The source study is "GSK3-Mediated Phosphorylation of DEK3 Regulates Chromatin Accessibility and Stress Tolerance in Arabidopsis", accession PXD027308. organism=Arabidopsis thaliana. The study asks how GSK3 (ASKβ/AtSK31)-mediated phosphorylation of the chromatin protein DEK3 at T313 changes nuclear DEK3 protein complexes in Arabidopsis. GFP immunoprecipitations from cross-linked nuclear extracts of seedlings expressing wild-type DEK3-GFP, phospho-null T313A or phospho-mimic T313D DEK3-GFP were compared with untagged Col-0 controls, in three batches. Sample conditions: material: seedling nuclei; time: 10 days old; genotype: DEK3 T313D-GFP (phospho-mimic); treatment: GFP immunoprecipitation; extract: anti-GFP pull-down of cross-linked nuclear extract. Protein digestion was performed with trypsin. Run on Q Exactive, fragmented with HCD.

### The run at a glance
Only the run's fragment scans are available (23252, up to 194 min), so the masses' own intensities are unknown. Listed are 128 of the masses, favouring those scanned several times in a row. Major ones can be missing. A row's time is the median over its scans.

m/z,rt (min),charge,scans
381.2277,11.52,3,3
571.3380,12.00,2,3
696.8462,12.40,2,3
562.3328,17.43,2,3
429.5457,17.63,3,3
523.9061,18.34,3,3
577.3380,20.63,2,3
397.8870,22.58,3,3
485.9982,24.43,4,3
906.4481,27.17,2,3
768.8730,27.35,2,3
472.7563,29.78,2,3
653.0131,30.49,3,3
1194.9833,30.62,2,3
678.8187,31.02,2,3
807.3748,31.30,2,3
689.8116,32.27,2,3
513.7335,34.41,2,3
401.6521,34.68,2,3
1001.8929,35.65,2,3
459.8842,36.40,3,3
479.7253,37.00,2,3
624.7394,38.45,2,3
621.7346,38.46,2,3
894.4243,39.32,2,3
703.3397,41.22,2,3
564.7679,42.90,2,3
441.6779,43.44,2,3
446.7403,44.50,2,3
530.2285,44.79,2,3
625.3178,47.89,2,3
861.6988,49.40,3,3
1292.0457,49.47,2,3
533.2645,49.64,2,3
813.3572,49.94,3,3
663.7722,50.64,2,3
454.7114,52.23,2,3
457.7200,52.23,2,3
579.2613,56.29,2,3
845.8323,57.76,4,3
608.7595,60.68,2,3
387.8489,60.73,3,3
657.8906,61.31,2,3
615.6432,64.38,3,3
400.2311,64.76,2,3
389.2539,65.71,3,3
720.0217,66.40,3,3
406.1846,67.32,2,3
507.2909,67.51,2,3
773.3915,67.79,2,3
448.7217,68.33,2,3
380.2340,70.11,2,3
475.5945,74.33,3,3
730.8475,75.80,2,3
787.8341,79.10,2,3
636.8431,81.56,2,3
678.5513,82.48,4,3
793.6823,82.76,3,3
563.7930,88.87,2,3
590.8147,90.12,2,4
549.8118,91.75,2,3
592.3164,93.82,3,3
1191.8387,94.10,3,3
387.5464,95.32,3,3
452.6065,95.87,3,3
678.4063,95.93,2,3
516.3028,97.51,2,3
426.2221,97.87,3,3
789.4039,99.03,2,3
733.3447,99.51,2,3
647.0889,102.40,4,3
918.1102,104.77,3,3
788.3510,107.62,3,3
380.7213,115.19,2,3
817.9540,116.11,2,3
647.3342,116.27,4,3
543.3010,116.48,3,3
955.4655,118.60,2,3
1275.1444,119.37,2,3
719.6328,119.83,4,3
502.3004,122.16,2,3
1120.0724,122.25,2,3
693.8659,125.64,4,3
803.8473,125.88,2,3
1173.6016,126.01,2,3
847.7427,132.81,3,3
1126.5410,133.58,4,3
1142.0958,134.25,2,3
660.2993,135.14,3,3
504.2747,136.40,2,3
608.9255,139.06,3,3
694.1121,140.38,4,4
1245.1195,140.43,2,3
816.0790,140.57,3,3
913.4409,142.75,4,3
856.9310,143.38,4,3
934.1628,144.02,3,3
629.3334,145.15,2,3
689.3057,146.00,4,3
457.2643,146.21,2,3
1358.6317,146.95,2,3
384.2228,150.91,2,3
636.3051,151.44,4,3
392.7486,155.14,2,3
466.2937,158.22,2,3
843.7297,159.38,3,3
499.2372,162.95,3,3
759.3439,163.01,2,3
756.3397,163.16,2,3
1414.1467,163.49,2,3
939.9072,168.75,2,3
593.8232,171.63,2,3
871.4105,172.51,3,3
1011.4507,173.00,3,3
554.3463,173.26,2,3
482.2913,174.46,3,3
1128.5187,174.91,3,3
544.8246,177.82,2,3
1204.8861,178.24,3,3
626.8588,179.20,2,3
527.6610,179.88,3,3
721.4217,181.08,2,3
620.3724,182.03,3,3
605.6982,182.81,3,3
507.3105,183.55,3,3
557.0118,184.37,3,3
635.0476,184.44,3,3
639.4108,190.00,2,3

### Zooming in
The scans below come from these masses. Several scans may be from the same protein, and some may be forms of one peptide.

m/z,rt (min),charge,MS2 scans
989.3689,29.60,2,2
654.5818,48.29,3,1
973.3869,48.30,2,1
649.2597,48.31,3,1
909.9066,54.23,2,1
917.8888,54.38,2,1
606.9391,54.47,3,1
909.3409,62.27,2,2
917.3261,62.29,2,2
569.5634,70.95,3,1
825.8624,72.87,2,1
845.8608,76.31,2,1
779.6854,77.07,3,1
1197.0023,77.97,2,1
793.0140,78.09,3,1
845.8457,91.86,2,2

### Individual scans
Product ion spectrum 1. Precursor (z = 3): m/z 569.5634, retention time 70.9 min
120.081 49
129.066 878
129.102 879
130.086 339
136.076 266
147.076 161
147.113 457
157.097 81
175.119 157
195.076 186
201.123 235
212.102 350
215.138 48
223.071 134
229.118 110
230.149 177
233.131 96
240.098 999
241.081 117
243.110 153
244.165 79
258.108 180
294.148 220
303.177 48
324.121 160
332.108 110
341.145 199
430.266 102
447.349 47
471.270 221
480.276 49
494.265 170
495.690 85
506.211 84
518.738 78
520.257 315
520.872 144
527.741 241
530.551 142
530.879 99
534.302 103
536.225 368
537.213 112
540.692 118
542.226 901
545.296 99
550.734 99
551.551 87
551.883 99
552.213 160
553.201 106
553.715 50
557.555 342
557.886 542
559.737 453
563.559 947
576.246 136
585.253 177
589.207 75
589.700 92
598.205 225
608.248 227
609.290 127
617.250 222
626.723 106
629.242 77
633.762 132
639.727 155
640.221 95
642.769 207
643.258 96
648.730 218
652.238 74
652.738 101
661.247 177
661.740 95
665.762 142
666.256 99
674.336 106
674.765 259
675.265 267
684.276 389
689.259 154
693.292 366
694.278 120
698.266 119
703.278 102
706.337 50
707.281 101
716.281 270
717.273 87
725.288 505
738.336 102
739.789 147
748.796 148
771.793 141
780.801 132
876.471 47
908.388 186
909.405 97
Putative peptide: no peptide assigned

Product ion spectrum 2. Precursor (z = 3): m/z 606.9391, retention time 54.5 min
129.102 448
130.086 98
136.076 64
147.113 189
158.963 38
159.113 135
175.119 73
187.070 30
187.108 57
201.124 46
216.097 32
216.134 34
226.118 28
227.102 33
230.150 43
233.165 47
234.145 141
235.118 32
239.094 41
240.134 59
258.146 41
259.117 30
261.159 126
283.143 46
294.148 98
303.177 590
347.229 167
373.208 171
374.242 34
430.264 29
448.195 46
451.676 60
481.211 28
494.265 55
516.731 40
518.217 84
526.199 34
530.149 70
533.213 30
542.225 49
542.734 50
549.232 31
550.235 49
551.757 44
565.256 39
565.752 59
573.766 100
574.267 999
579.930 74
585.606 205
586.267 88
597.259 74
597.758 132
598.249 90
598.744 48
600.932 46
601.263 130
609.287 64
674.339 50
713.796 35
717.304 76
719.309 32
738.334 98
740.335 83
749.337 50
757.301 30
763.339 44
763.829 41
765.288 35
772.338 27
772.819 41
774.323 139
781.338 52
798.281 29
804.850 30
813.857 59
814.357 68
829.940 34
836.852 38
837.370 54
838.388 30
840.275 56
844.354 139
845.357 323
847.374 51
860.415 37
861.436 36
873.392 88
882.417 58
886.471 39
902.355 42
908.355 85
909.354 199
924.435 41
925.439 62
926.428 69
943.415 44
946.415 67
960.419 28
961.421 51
Putative peptide: KEQTDDGVSVEDTVM[+15.9949]K with a sodium ion in place of a proton (+21.982 Da); the site is not settled (90%)
Source protein: DEK domain-containing chromatin-associated protein 3 (DEK3, Q9SUA1)
Peak labels:
y1-H2O: 129.102
parent-CH4SO³⁺: 585.606
y1: 147.113
b7: 774.323
parent-NH3³⁺: 601.263
y2: 294.148
y1-NH3: 130.086
b8: 873.392
b6: 717.304
y8: 946.415
y5: 609.287
b2-H2O: 240.134
y8-CH4SO: 882.417
y4: 494.265
y14²⁺: 781.338
y14-CH4SO²⁺: 749.337
parent-H2O³⁺: 600.932
y10²⁺: 551.757
b14²⁺: 763.339
a2: 230.150
y14-NH3²⁺: 772.819
b2: 258.146
b15²⁺: 836.852
b13²⁺: 713.796
b7-NH3: 757.301
y4-CH4SO: 430.264
b9: 960.419
y14-H2O²⁺: 772.338

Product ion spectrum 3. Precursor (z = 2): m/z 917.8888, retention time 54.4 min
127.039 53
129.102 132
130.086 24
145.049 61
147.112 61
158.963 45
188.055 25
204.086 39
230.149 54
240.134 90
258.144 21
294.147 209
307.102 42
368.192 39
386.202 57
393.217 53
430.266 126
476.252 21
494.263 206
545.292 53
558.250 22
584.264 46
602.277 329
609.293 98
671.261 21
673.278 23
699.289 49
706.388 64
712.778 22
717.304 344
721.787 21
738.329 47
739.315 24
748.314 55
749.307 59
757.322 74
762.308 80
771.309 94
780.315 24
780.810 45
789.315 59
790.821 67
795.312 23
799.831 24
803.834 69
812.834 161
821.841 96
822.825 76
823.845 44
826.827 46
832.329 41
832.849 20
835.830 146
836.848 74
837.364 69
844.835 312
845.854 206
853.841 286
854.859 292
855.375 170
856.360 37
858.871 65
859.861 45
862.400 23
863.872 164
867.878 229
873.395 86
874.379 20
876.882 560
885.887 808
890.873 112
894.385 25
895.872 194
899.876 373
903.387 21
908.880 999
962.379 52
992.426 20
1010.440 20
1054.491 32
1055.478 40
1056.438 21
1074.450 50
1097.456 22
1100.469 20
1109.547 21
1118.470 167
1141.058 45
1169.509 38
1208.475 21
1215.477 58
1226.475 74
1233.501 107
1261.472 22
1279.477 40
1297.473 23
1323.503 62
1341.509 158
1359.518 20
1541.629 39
Putative peptide: none found

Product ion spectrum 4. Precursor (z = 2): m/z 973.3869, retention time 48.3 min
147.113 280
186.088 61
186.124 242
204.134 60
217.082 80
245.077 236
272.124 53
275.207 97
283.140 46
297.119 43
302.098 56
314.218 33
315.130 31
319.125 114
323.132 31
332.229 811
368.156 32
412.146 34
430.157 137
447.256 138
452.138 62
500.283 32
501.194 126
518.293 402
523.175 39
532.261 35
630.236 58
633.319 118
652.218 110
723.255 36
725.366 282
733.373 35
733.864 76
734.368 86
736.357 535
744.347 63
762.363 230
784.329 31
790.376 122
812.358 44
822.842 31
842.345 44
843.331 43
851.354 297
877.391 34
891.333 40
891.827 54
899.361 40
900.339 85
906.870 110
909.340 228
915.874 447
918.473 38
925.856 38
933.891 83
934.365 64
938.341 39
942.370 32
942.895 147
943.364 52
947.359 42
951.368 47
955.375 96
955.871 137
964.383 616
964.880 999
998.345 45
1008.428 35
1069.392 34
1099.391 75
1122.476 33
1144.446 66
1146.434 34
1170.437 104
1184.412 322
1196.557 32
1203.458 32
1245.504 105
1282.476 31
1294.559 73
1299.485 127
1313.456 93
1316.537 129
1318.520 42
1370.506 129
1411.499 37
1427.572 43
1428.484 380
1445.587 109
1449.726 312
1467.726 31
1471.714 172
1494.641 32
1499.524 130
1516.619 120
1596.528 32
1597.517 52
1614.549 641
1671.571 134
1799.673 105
Putative peptide: DEGQAEATNMDEDADGKK and a sodium ion in place of a proton (+21.982 Da), position not fixed by the fragments (90%)
Source protein: DEK domain-containing chromatin-associated protein 3 (DEK3, Q9SUA1)
Peak labels:
parent-NH3²⁺: 964.880
y3: 332.229
b15: 1614.549
parent-H2O²⁺: 964.383
y17²⁺: 915.874
y5: 518.293
b13: 1428.484
b11: 1184.412
y16²⁺: 851.354
y1: 147.113
int GK: 186.124
b2: 245.077
y7: 762.363
y4: 447.256
b4: 430.157
b16: 1671.571
b14: 1499.524
b5: 501.194
y14: 1516.619
y6: 633.319
b6: 652.218
y17-H2O²⁺: 906.870
y13: 1445.587
b17: 1799.673
y2: 275.207
b12: 1313.456
b17²⁺: 900.339
a2: 217.082
y12: 1294.559
y7-H2O: 744.347
int GQ: 186.088
b3: 302.098
b17-NH3²⁺: 891.827
b15-NH3: 1597.517
y16-H2O²⁺: 842.345
int EGQ-H2O: 297.119
y13-H2O: 1427.572
b17-H2O²⁺: 891.333
b9: 938.341
b7: 723.255
y9: 1008.428
b4-H2O: 412.146
b10: 1069.392
y8: 877.391
y10: 1122.476
y3-H2O: 314.218
b15-H2O: 1596.528
y5-H2O: 500.283
y15²⁺: 822.842
int EGQ: 315.130

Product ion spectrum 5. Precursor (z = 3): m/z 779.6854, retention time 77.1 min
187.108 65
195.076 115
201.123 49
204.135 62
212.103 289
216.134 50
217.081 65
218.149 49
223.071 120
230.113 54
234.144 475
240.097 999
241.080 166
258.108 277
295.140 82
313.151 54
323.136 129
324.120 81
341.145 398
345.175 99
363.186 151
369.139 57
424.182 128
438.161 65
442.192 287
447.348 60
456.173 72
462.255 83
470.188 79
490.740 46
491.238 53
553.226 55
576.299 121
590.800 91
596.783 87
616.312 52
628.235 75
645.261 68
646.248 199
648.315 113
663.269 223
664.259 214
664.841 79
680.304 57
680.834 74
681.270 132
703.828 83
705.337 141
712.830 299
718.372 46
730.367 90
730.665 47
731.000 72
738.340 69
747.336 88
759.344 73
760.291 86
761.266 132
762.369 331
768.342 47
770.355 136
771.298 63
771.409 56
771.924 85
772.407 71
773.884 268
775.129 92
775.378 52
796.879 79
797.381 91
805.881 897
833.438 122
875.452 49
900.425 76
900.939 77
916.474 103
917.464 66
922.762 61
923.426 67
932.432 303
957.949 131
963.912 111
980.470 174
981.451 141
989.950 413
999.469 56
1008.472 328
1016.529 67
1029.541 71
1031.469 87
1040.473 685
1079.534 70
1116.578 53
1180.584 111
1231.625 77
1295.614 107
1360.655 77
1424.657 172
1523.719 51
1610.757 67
Putative peptide: EQTDD[-18.0106]GVSVEDTVM[+15.9949]KENVESK (65%) or EQTD[-18.0106]DGVSVEDTVM[+15.9949]KENVESK (15%)
The fragments leave the site open.
Source protein: DEK domain-containing chromatin-associated protein 3 (DEK3, Q9SUA1)
Peak labels under the best match:
b2-H2O: 240.097
y14²⁺: 805.881
y19²⁺: 1040.473
y2: 234.144
y18²⁺: 989.950
b3-H2O: 341.145
y13²⁺: 762.369
y19-CH4SO²⁺: 1008.472
y17²⁺: 932.432
y12²⁺: 712.830
b2: 258.108
y14-CH4SO²⁺: 773.884
y8: 980.470
y12: 1424.657
b2-NH3: 241.080
y3: 363.186
y6: 705.337
y18-CH4SO²⁺: 957.949
y7: 833.438
y5: 576.299
y11²⁺: 648.315
y10: 1180.584
y11: 1295.614
y8-CH4SO: 916.474
y3-H2O: 345.175
y10²⁺: 590.800
y14-H2O²⁺+i: 797.381
y13-CH4SO²⁺: 730.367
y19-H2O²⁺: 1031.469
y4: 462.255
y12-H2O²⁺: 703.828
y14-H2O²⁺: 796.879
y12-CH4SO: 1360.655
y12-CH4SO²⁺: 680.834
b4-H2O: 456.173
y9: 1079.534
y14: 1610.757
y17-H2O²⁺: 923.426
int TD: 217.081
int VS: 187.108
int DD[-18.0106]GV: 369.139
a2: 230.113
y8²⁺+i: 491.238
y11-CH4SO²⁺: 616.312
y13: 1523.719
y2-H2O: 216.134
int TV: 201.123
y8²⁺: 490.740

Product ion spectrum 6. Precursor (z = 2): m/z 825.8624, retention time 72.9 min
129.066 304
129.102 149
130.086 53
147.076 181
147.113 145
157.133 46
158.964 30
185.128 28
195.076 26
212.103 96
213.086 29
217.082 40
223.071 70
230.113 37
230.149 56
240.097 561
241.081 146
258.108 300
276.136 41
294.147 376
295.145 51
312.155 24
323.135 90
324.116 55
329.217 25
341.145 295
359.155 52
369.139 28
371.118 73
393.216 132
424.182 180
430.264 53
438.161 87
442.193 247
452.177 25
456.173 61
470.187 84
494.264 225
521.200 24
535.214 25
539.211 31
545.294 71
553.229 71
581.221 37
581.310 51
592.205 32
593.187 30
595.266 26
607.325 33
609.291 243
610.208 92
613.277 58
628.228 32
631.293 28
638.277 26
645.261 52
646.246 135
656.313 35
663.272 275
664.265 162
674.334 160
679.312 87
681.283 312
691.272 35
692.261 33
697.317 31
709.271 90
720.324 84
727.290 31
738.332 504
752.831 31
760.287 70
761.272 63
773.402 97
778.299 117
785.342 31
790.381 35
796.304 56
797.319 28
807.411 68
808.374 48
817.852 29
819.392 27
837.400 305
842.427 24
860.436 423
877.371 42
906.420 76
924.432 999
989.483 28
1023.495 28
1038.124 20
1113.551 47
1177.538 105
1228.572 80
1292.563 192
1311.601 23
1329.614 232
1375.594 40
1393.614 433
Compared with scan 2, the neutral mass is about 168.09 Da lighter. Recurring here: scan 2's y1, y2, y4 and y5.
Putative peptide: EQTD[-18.0106]DGVSVEDTVM[+15.9949]K (50%) or EQTDD[-18.0106]GVSVEDTVM[+15.9949]K (35%)
The fragments leave the site open.
Source protein: DEK domain-containing chromatin-associated protein 3 (DEK3, Q9SUA1)
Peak labels under the best match:
y8: 924.432
b2-H2O: 240.097
y6: 738.332
y13: 1393.614
y8-CH4SO: 860.436
y2: 294.147
y7: 837.400
b2: 258.108
b3-H2O: 341.145
y5: 609.291
y13-CH4SO: 1329.614
y4: 494.264
y12: 1292.563
y6-CH4SO: 674.334
y1-H2O: 129.102
b2-NH3: 241.081
y1: 147.113
y3: 393.216
y11-H2O: 1177.538
y7-CH4SO: 773.402
b6-H2O: 610.208
b7-H2O: 709.271
b4-H2O: 438.161
y6-H2O: 720.324
y12-CH4SO: 1228.572
y8-H2O: 906.420
int TD[-18.0106]DG: 371.118
y5-CH4SO: 545.294
b4: 456.173
b8-H2O: 796.304
y2-CH4SO: 230.149
y4-CH4SO: 430.264
y1-NH3: 130.086
b3: 359.155
y2-H2O: 276.136
y13-H2O: 1375.594
int DT: 217.082
a2: 230.113
y14-NH3²⁺: 752.831
b7: 727.290
y13²⁺: 697.317
y9: 1023.495
int D[-18.0106]DGV: 369.139
y7-H2O: 819.392
y12-NH3²⁺: 638.277
y3-CH4SO: 329.217

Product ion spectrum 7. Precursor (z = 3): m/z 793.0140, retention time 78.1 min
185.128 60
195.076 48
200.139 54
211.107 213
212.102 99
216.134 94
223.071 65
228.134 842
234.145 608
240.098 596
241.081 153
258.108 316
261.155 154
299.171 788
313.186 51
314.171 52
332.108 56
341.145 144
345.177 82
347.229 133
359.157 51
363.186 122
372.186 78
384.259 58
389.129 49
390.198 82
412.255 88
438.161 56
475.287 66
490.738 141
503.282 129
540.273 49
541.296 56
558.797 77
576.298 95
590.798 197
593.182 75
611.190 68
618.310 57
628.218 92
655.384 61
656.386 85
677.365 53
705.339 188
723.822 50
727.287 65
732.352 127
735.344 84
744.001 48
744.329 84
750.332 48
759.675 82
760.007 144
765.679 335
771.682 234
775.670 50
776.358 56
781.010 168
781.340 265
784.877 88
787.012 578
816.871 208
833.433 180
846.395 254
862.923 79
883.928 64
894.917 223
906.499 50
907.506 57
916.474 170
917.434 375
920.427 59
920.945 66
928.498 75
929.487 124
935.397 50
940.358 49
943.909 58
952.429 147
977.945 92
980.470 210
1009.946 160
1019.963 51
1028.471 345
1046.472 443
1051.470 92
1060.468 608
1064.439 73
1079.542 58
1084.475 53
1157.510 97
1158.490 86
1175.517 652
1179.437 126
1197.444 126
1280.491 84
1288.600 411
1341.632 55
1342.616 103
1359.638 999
Putative peptide: EQTDDGVSVEDTVM[+15.9949]KENVESK + a sodium ion in place of a proton (+21.982 Da) (site open) (90%)
Source protein: DEK domain-containing chromatin-associated protein 3 (DEK3, Q9SUA1)
Peak labels:
y2: 234.145
y19²⁺: 1060.468
b2-H2O: 240.098
parent-H2O³⁺: 787.012
y19-CH4SO²⁺: 1028.471
b2: 258.108
parent-CH4SO³⁺: 771.682
y16²⁺: 894.917
y8: 980.470
y14²⁺: 816.871
y10²⁺: 590.798
y6: 705.339
y7: 833.433
y8-CH4SO: 916.474
y18²⁺: 1009.946
b2-NH3: 241.081
y17²⁺: 952.429
b3-H2O: 341.145
y8²⁺: 490.738
b11: 1197.444
b11-H2O: 1179.437
y3: 363.186
y5: 576.298
y2-H2O: 216.134
y19-H2O²⁺: 1051.470
y18-CH4SO²⁺: 977.945
b6-H2O: 628.218
y14-CH4SO²⁺: 784.877
b12-H2O: 1280.491
y3-H2O: 345.177
y16-CH4SO²⁺: 862.923
int KEN: 372.186
y10-CH4SO²⁺: 558.797
b7-H2O: 727.287
y17-CH4SO²⁺: 920.427
y17-NH3²⁺: 943.909
y9: 1079.542
int TDD: 332.108
b3: 359.157
y12²⁺: 723.822
y9²⁺: 540.273
int TDDG: 389.129

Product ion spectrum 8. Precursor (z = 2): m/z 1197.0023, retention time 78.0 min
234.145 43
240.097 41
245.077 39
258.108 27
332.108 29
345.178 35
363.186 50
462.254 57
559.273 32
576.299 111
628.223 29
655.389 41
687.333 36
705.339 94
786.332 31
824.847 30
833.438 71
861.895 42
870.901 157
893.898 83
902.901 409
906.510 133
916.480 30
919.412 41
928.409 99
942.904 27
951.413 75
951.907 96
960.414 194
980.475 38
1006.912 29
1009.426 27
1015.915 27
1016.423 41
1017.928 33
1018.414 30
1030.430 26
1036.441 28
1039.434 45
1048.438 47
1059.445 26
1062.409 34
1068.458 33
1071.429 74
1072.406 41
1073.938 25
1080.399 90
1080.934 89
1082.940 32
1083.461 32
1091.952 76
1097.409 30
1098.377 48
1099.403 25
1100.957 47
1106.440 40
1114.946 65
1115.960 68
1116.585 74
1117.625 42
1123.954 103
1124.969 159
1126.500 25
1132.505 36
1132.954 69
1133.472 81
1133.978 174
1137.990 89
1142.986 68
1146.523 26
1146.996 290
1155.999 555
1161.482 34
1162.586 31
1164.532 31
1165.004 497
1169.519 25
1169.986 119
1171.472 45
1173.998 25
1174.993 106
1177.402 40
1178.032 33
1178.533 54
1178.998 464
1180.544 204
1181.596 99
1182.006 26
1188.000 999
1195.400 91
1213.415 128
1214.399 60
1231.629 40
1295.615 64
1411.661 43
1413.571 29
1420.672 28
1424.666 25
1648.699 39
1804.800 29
Relative to scan 7, this peptide measures about 15.97 Da heavier. The peaks in common include scan 7's b2, y2, y3, y5, y6, y7 and y8. Shifted by that mass, divided by the ion's charge: scan 7's b11 to 1213.415, y14²⁺ to 824.847, y16²⁺ to 902.901, y17²⁺ to 960.414, y18²⁺ to 1017.928.
Putative peptide: EQTDDGVSVEDTVM[+15.9949]KENVESK and a calcium ion in place of two protons (+37.947 Da), position not fixed by the fragments (90%)
Source protein: DEK domain-containing chromatin-associated protein 3 (DEK3, Q9SUA1)
Peak labels:
parent-H2O²⁺: 1188.000
parent-CH4SO²⁺: 1165.004
y16²⁺: 902.901
y17²⁺: 960.414
y16-CH4SO²⁺: 870.901
b11: 1213.415
y5: 576.299
b20²⁺: 1123.954
y17-CH4SO²⁺: 928.409
y17-NH3²⁺: 951.907
y6: 705.339
b11-H2O: 1195.400
y16-H2O²⁺: 893.898
y17-H2O²⁺: 951.413
b19-H2O²⁺: 1071.429
y10-CH4SO: 1116.585
y7: 833.438
b20-H2O²⁺: 1114.946
y11: 1295.615
y4: 462.254
y3: 363.186
b10: 1098.377
y2: 234.145
b2-H2O: 240.097
b18²⁺+i: 1016.423
y14: 1648.699
y8: 980.475
y6-H2O: 687.333
y3-H2O: 345.178
y18²⁺: 1017.928
y19²⁺: 1068.458
y5-NH3: 559.273
y10-H2O: 1162.586
y14²⁺: 824.847
b6-H2O: 628.223
b18-H2O²⁺: 1006.912
y16: 1804.800
int TDD: 332.108
b2: 258.108
y18-NH3²⁺: 1009.426
b18²⁺: 1015.915
y19-H2O²⁺: 1059.445

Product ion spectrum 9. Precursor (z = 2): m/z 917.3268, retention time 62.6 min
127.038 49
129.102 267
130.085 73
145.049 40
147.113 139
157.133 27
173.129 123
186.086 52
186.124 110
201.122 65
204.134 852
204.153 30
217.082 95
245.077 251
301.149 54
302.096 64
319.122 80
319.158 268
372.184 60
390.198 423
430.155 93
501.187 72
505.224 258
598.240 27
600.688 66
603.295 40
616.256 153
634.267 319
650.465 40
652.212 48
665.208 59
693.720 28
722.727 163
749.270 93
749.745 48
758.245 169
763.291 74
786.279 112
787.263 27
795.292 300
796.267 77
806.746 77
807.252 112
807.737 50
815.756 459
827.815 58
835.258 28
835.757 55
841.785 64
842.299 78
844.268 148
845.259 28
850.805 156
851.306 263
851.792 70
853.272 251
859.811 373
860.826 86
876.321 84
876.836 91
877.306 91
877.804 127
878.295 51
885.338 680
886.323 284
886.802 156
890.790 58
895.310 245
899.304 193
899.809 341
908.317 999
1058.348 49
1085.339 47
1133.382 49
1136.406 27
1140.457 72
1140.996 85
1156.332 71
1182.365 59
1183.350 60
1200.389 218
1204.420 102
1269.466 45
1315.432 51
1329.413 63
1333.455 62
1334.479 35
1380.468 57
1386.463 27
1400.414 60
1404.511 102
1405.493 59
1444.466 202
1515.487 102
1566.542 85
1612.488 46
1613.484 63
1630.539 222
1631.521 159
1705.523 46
Against scan 4, this peptide measures about 112.12 Da lighter. Recurring here: that scan's b2, b3, b4, b5 and y1. Shifted by that mass, divided by the ion's charge: that scan's y13 to 1333.455 (y12 here), y14 to 1404.511 (y13 here), y16²⁺ to 795.292 (y15²⁺ here), y17²⁺ to 859.811 (y16²⁺ here).
Putative peptide: DEGQAEATNMDEDADGK plus a potassium ion in place of a proton (+37.956 Da), site not determined (90%)
Source protein: DEK domain-containing chromatin-associated protein 3 (DEK3, Q9SUA1)
Peak labels:
parent-H2O²⁺: 908.317
y2: 204.134
y4: 390.198
y16²⁺: 859.811
y6: 634.267
y15²⁺: 795.292
y3: 319.158
y1-H2O: 129.102
y16-NH3²⁺: 851.306
y5: 505.224
b2: 245.077
b15: 1630.539
b11: 1200.389
b13: 1444.466
y16-H2O²⁺: 850.805
y6-H2O: 616.256
y1: 147.113
y15-H2O²⁺: 786.279
y2-H2O: 186.124
y11: 1204.420
b14: 1515.487
y13: 1404.511
a2: 217.082
b4: 430.155
y1-NH3: 130.085
b5: 501.187
b3: 302.096
b12: 1329.413
b15-NH3: 1613.484
y12: 1333.455
b11-NH3: 1183.350
y4-H2O: 372.184
b11-H2O: 1182.365
y3-H2O: 301.149
int GQ: 186.086
y12-H2O: 1315.432
y10: 1133.382
b15-H2O: 1612.488
y7: 787.263
y13-H2O: 1386.463

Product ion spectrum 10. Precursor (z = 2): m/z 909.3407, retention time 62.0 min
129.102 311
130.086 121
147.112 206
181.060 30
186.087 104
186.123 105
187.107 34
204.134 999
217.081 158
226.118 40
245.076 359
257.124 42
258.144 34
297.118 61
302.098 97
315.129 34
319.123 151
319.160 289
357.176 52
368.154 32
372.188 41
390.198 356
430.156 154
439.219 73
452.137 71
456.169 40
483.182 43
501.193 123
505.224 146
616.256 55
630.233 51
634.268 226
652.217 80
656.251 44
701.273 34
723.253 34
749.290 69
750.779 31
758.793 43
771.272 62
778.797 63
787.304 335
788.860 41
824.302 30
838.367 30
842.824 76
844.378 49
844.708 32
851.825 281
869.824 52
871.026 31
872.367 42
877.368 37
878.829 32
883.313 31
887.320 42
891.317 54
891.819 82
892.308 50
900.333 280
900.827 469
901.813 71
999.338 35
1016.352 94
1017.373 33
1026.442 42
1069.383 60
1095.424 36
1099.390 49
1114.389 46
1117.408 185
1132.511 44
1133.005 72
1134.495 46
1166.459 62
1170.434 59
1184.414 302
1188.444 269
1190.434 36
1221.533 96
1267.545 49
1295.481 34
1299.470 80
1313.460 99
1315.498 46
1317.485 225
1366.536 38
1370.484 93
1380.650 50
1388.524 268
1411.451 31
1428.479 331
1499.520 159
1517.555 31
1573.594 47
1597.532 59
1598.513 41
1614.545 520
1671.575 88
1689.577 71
Against scan 4, this peptide measures about 128.09 Da lighter. Recurring here: scan 4's b10, b11, b12, b13, b14, b15, b16 and y1. Shifted by that mass: scan 4's y3 to 204.134 (y2 here), y4 to 319.160 (y3 here), y5 to 390.198 (y4 here), y6 to 505.224 (y5 here), y7 to 634.268 (y6 here).
Putative peptide: DEGQAEATNMDEDADGK + a sodium ion in place of a proton (+21.982 Da) (site open) (90%)
Source protein: DEK domain-containing chromatin-associated protein 3 (DEK3, Q9SUA1)
Peak labels:
y2: 204.134
b15: 1614.545
parent-NH3²⁺: 900.827
b2: 245.076
y4: 390.198
y15²⁺: 787.304
b13: 1428.479
y1-H2O: 129.102
b11: 1184.414
y3: 319.160
y16²⁺: 851.825
parent-H2O²⁺: 900.333
y13: 1388.524
y6: 634.268
y12: 1317.485
y1: 147.112
b14: 1499.520
a2: 217.081
b4: 430.156
y5: 505.224
b5: 501.193
y1-NH3: 130.086
y2-H2O: 186.123
int GQ: 186.087
b12: 1313.460
b3: 302.098
b16: 1671.575
y12-H2O: 1299.470
b6: 652.217
y16-H2O²⁺: 842.824
y7: 749.290
y15-NH3²⁺: 778.797
y11: 1166.459
int EGQ-H2O: 297.118
b10: 1069.383
y6-H2O: 616.256
y15: 1573.594
y14²⁺: 758.793
b5-H2O: 483.182
int GQA: 257.124
y4-H2O: 372.188
y10: 1095.424
b7: 723.253
y2-NH3: 187.107
int EGQ: 315.129
b13-NH3: 1411.451
b8: 824.302

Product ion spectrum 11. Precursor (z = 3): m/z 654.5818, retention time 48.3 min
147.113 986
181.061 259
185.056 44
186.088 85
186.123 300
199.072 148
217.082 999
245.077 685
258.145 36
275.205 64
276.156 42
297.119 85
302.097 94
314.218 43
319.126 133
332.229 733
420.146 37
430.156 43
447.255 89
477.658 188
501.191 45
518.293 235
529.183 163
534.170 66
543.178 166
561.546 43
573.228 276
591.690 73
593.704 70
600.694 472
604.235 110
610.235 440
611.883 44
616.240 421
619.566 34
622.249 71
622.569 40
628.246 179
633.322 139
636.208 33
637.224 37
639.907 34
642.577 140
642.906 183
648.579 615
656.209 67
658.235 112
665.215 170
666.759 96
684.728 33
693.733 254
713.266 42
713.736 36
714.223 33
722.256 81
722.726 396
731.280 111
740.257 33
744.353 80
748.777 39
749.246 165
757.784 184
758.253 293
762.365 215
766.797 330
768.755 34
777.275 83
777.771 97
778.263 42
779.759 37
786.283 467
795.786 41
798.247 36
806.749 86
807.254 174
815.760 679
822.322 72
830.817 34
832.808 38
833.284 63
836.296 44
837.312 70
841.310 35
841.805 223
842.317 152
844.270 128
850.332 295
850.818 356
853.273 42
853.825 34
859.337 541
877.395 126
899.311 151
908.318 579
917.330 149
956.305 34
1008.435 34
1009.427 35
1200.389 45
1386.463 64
Compared with scan 4, this peptide measures about 15.96 Da heavier. Shared peaks include scan 4's y2, y3, y4, y5, y6, y7, y8 and y9. Moved by the same mass, divided by the ion's charge: scan 4's b11 to 1200.389, b17²⁺ to 908.318, y15²⁺ to 830.817, y16²⁺ to 859.337.
Putative peptide: DEGQAEATNMDEDADGKK with a calcium ion in place of two protons (+37.947 Da) (unlocalised) (90%)
Source protein: DEK domain-containing chromatin-associated protein 3 (DEK3, Q9SUA1)
Peak labels:
a2: 217.082
y1: 147.113
y3: 332.229
b2: 245.077
parent-H2O³⁺: 648.579
b17²⁺: 908.318
y16²⁺: 859.337
y17³⁺: 616.240
y16-NH3²⁺: 850.818
y14²⁺: 766.797
int GK: 186.123
y16-H2O²⁺: 850.332
y16³⁺: 573.228
y5: 518.293
y7: 762.365
y14-H2O²⁺: 757.784
b17-H2O²⁺: 899.311
y6: 633.322
y8: 877.395
y13²⁺: 731.280
b3: 302.097
y4: 447.255
int GQ: 186.088
y7-H2O: 744.353
y15-NH3²⁺: 822.322
y2: 275.205
b11: 1200.389
b5: 501.191
b4: 430.156
y3-H2O: 314.218
y15²⁺: 830.817
y9: 1008.435

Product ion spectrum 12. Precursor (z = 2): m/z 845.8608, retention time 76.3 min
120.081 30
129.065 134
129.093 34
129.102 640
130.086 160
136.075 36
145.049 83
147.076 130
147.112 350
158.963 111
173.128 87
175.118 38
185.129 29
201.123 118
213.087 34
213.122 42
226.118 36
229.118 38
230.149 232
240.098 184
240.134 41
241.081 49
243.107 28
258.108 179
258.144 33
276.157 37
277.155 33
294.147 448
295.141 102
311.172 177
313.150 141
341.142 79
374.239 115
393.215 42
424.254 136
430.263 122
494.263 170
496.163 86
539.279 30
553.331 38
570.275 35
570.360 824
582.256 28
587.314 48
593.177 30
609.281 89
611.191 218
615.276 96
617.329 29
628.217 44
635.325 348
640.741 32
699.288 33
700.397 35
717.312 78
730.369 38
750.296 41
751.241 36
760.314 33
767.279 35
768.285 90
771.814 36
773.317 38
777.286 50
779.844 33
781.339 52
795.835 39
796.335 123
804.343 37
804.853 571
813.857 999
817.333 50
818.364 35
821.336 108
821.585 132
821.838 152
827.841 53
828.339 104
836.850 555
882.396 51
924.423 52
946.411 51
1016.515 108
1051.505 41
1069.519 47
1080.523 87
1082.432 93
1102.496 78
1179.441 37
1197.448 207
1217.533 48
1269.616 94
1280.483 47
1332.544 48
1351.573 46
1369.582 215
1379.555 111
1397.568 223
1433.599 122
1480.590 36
Relative to scan 2, this peptide measures about 128.09 Da lighter. The peaks in common include scan 2's y1, y2, y4, y5 and y14²⁺.
Putative peptide: EQTDDGVSVEDTVM[+15.9949]K with a sodium ion in place of a proton (+21.982 Da) (unlocalised) (90%)
Source protein: DEK domain-containing chromatin-associated protein 3 (DEK3, Q9SUA1)
Peak labels:
parent-CH4SO²⁺: 813.857
y1-H2O: 129.102
parent-H2O²⁺: 836.850
y2: 294.147
y1: 147.112
y2-CH4SO: 230.149
b13: 1397.568
b5: 611.191
b11: 1197.448
b2-H2O: 240.098
b2: 258.108
y4: 494.263
y1-NH3: 130.086
y4-CH4SO: 430.263
y13: 1433.599
b13-H2O: 1379.555
b10: 1082.432
y5: 609.281
y10: 1080.523
b3-H2O: 341.142
y13²⁺: 717.312
y8: 924.423
y14²⁺: 781.339
b2-NH3: 241.081
y11: 1217.533
y12: 1332.544
b12-H2O: 1280.483
y3: 393.215
b11-H2O: 1179.441
b7: 767.279
b5-H2O: 593.177

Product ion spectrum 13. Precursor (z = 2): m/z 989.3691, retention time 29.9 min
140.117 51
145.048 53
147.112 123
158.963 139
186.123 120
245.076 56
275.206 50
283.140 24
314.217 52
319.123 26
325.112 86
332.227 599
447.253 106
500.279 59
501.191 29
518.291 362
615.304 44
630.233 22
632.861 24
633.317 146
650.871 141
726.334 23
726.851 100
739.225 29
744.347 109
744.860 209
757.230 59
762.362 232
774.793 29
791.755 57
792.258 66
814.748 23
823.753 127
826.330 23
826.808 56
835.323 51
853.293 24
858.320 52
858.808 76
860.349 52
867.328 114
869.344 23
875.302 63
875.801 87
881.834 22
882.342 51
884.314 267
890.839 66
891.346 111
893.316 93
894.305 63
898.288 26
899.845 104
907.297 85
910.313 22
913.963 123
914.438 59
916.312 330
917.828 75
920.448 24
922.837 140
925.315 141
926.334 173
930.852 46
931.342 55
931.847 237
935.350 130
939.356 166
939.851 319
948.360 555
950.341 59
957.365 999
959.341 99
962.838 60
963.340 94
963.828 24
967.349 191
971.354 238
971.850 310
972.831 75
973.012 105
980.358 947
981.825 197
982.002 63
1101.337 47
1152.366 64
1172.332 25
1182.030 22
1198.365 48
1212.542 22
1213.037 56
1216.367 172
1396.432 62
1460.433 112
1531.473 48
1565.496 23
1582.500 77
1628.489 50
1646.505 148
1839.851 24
Against scan 11, this peptide measures about 16.00 Da heavier. Shared peaks include that scan's b5, y1, y2, y3, y4, y5, y6 and y7. Moved by the same mass, divided by the ion's charge: that scan's b11 to 1216.367, b17²⁺ to 916.312, y14²⁺ to 774.793, y16²⁺ to 867.328.
Putative peptide: DEGQAEATNM[+15.9949]DEDADGKK + a calcium ion in place of two protons (+37.947 Da) (site open) (90%)
Source protein: DEK domain-containing chromatin-associated protein 3 (DEK3, Q9SUA1)
Peak labels:
parent-CH4SO²⁺: 957.365
parent-H2O²⁺: 980.358
y3: 332.227
y5: 518.291
b17²⁺: 916.312
y17²⁺: 931.847
y7: 762.362
b11: 1216.367
b15: 1646.505
y6: 633.317
y17-H2O²⁺: 922.837
y1: 147.112
y16²⁺: 867.328
b13: 1460.433
y7-H2O: 744.347
y4: 447.253
y17-CH4SO²⁺: 899.845
b17-H2O²⁺: 907.297
b15-CH4SO: 1582.500
y16-NH3²⁺: 858.808
b11-CH4SO: 1152.366
b13-CH4SO: 1396.432
y5-H2O: 500.279
b2: 245.076
y16-H2O²⁺: 858.320
y3-H2O: 314.217
b15-H2O: 1628.489
y2: 275.206
b11-H2O: 1198.365
b14: 1531.473
b10: 1101.337
y6-H2O: 615.304
b5: 501.191
y14²⁺: 774.793

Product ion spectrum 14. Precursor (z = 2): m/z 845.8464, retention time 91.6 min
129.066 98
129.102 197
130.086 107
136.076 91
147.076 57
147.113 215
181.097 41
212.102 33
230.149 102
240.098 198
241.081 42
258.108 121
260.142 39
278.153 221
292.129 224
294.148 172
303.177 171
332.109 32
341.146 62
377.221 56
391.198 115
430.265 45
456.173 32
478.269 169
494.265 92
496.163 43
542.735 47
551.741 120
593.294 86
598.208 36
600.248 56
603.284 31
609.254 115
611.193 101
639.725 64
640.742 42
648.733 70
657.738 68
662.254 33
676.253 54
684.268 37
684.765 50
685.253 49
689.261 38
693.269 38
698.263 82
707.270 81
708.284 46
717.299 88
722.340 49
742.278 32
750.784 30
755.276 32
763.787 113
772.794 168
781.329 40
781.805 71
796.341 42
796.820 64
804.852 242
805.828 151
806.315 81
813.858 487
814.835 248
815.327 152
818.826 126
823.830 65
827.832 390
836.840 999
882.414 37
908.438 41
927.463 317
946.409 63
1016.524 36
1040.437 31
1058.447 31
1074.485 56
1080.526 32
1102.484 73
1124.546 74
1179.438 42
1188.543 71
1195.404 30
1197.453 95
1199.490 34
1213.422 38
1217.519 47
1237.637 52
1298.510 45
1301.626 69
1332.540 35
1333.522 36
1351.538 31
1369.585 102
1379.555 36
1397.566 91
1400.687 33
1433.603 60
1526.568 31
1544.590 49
The same precursor as scan 12, but 15 min later. A modification may sit on another residue here, which would move the fragments between the two sites. The peaks in common include scan 12's b2, y1, y11, y12, y13, y13²⁺ and y14²⁺.
Putative peptide: EQTDDGVSVEDTVMK plus a potassium ion in place of a proton (+37.956 Da), site not determined (90%)
Source protein: DEK domain-containing chromatin-associated protein 3 (DEK3, Q9SUA1)
Peak labels:
parent-H2O²⁺: 836.840
y2: 278.153
y1: 147.113
b2-H2O: 240.098
y1-H2O: 129.102
y4: 478.269
b2: 258.108
y10²⁺: 551.741
y11²⁺: 609.254
y1-NH3: 130.086
y13²⁺: 717.299
y5: 593.294
y10: 1102.484
y8: 946.409
b3-H2O: 341.146
y13: 1433.603
y3: 377.221
y11-H2O²⁺: 600.248
b14: 1544.590
y11: 1217.519
y10-H2O²⁺: 542.735
y13-H2O²⁺: 708.284
b2-NH3: 241.081
y14²⁺: 781.329
y2-H2O: 260.142
b11: 1213.422
y12: 1332.540
y11-H2O: 1199.490
b4-H2O: 456.173
y6-H2O: 742.278
int TDD: 332.109
b14-H2O: 1526.568
b11-H2O: 1195.404

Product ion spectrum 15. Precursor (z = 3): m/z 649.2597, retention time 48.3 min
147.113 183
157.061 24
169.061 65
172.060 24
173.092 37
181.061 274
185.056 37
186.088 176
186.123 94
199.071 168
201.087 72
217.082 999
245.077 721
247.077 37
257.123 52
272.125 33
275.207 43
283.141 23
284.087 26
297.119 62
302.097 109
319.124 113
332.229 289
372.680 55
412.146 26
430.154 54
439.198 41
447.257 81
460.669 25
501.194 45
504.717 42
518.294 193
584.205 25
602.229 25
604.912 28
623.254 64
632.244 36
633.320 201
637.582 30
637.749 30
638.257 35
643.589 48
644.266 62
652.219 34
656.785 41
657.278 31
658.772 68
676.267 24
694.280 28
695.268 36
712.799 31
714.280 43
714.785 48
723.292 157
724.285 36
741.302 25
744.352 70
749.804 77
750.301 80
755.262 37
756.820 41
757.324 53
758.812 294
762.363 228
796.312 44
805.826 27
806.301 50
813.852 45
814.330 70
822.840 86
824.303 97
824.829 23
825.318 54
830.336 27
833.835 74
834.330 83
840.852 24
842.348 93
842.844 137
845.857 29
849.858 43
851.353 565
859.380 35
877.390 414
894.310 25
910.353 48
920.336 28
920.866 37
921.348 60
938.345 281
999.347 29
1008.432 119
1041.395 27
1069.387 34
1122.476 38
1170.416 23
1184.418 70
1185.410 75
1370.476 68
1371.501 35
The same neutral mass as scan 4, in a different charge state and at about the same time. The peaks in common include scan 4's y5, y6, y7, y8, y9, y10, y15²⁺ and y16²⁺.
Putative peptide: DEGQAEATNMDEDADGKK with a sodium ion in place of a proton (+21.982 Da); the site is not settled (90%)
Source protein: DEK domain-containing chromatin-associated protein 3 (DEK3, Q9SUA1)
Peak labels:
a2: 217.082
b2: 245.077
y16²⁺: 851.353
y8: 877.390
y14²⁺: 758.812
y3: 332.229
b9: 938.345
y7: 762.363
y6: 633.320
y5: 518.294
y1: 147.113
int GQ: 186.088
y13²⁺: 723.292
y16-NH3²⁺: 842.844
y9: 1008.432
b3: 302.097
b8: 824.303
int GK: 186.123
y16-H2O²⁺: 842.348
y15²⁺: 822.840
y4: 447.257
y14-NH3²⁺: 750.301
y14-H2O²⁺: 749.804
y15-NH3²⁺: 814.330
b11: 1184.418
y7-H2O: 744.352
y7-H2O²⁺: 372.680
b4: 430.154
int GQA: 257.123
a9: 910.353
y13-NH3²⁺: 714.785
parent-NH3³⁺: 643.589
b5: 501.194
a8: 796.312
y2: 275.207
y9²⁺: 504.717
y8²⁺: 439.198
y10: 1122.476
int AT: 173.092
int MD: 247.077
y8-H2O: 859.380
b10: 1069.387
b6: 652.219
b9-H2O: 920.336
a10: 1041.395
b4-H2O: 412.146
b3-H2O: 284.087

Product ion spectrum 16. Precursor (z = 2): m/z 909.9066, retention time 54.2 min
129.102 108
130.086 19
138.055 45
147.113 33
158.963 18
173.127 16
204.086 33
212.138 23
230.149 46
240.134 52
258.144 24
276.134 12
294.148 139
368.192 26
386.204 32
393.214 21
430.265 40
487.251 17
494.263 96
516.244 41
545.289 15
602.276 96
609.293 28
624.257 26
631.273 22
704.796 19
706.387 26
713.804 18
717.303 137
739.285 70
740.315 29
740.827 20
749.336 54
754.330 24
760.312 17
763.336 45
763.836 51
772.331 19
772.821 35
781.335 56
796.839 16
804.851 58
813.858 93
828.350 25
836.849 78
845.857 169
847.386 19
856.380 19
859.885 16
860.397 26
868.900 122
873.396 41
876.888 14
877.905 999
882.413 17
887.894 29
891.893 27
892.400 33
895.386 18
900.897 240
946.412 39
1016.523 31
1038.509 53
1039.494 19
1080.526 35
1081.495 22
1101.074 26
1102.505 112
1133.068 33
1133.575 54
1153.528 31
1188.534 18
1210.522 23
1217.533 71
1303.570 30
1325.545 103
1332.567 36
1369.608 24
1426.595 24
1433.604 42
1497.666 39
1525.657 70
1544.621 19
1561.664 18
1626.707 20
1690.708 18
Same neutral mass as scan 2, in a different charge state and at about the same time. The peaks in common include scan 2's b14²⁺, b15²⁺, y1, y2, y4, y5, y8 and y14²⁺.
Putative peptide: KEQTDDGVSVEDTVM[+15.9949]K with a sodium ion in place of a proton (+21.982 Da) (unlocalised) (90%)
Source protein: DEK domain-containing chromatin-associated protein 3 (DEK3, Q9SUA1)
Peak labels:
parent-CH4SO²⁺: 877.905
parent-H2O²⁺: 900.897
y15²⁺: 845.857
y2: 294.148
b6: 717.303
y10: 1102.505
y1-H2O: 129.102
b12: 1325.545
b5: 602.276
y4: 494.263
y15-CH4SO²⁺: 813.858
b15²⁺: 836.849
y11: 1217.533
b14: 1525.657
y14²⁺: 781.335
y14-CH4SO²⁺: 749.336
y10-CH4SO: 1038.509
b2-H2O: 240.134
b14²⁺+i: 763.836
a2: 230.149
b14²⁺: 763.336
y13: 1433.604
b8: 873.396
y4-CH4SO: 430.265
y8: 946.412
a14: 1497.666
y12: 1332.567
y14-NH3²⁺: 772.821
y1: 147.113
b3: 386.204
y11-CH4SO: 1153.528
y5: 609.293
b3-H2O: 368.192
b14-H2O²⁺: 754.330
y13-CH4SO: 1369.608
b2: 258.144
b13: 1426.595
b11: 1210.522
y3: 393.214
y15-CH4SO: 1626.707
y14-H2O²⁺: 772.331
b13-H2O²⁺: 704.796
y1-NH3: 130.086
y14-NH3: 1544.621
y15: 1690.708
y14: 1561.664
b13²⁺: 713.804
y6: 760.312
b4: 487.251
y8-CH4SO: 882.413
y5-CH4SO: 545.289

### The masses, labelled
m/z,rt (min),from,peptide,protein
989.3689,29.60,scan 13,"DEGQAEATNM[+15.9949]DEDADGKK plus a calcium ion in place of two protons (+37.947 Da), site not determined",DEK3
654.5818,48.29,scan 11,"DEGQAEATNMDEDADGKK, carrying a calcium ion in place of two protons (+37.947 Da) at an undetermined site",DEK3
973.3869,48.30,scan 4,"DEGQAEATNMDEDADGKK and a sodium ion in place of a proton (+21.982 Da), position not fixed by the fragments",DEK3
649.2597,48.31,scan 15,DEGQAEATNMDEDADGKK with a sodium ion in place of a proton (+21.982 Da); the site is not settled,DEK3
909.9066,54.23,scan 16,KEQTDDGVSVEDTVM[+15.9949]K + a sodium ion in place of a proton (+21.982 Da) (site open),DEK3
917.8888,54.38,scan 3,unlabelled,-
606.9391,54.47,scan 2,KEQTDDGVSVEDTVM[+15.9949]K with a sodium ion in place of a proton (+21.982 Da) (unlocalised),DEK3
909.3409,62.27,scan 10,DEGQAEATNMDEDADGK + a sodium ion in place of a proton (+21.982 Da) (site open),DEK3
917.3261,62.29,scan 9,DEGQAEATNMDEDADGK with a potassium ion in place of a proton (+37.956 Da); the site is not settled,DEK3
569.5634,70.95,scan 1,unlabelled,-
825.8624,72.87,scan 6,EQTD[-18.0106]DGVSVEDTVM[+15.9949]K (site uncertain),DEK3
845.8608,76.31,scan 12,"EQTDDGVSVEDTVM[+15.9949]K, carrying a sodium ion in place of a proton (+21.982 Da) at an undetermined site",DEK3
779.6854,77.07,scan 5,EQTDD[-18.0106]GVSVEDTVM[+15.9949]KENVESK (site uncertain),DEK3
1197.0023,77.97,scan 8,EQTDDGVSVEDTVM[+15.9949]KENVESK + a calcium ion in place of two protons (+37.947 Da) (site open),DEK3
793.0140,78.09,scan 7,"EQTDDGVSVEDTVM[+15.9949]KENVESK and a sodium ion in place of a proton (+21.982 Da), position not fixed by the fragments",DEK3
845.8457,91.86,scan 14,EQTDDGVSVEDTVMK with a potassium ion in place of a proton (+37.956 Da); the site is not settled,DEK3

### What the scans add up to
- Scans 2, 4, 5, 6, 7, 8, 9, 10, 11, 12, 13, 14, 15 and 16: 5 peptides of DEK domain-containing chromatin-associated protein 3 (DEK3, Q9SUA1). These scans cover residues 95-133 of its 763 residues.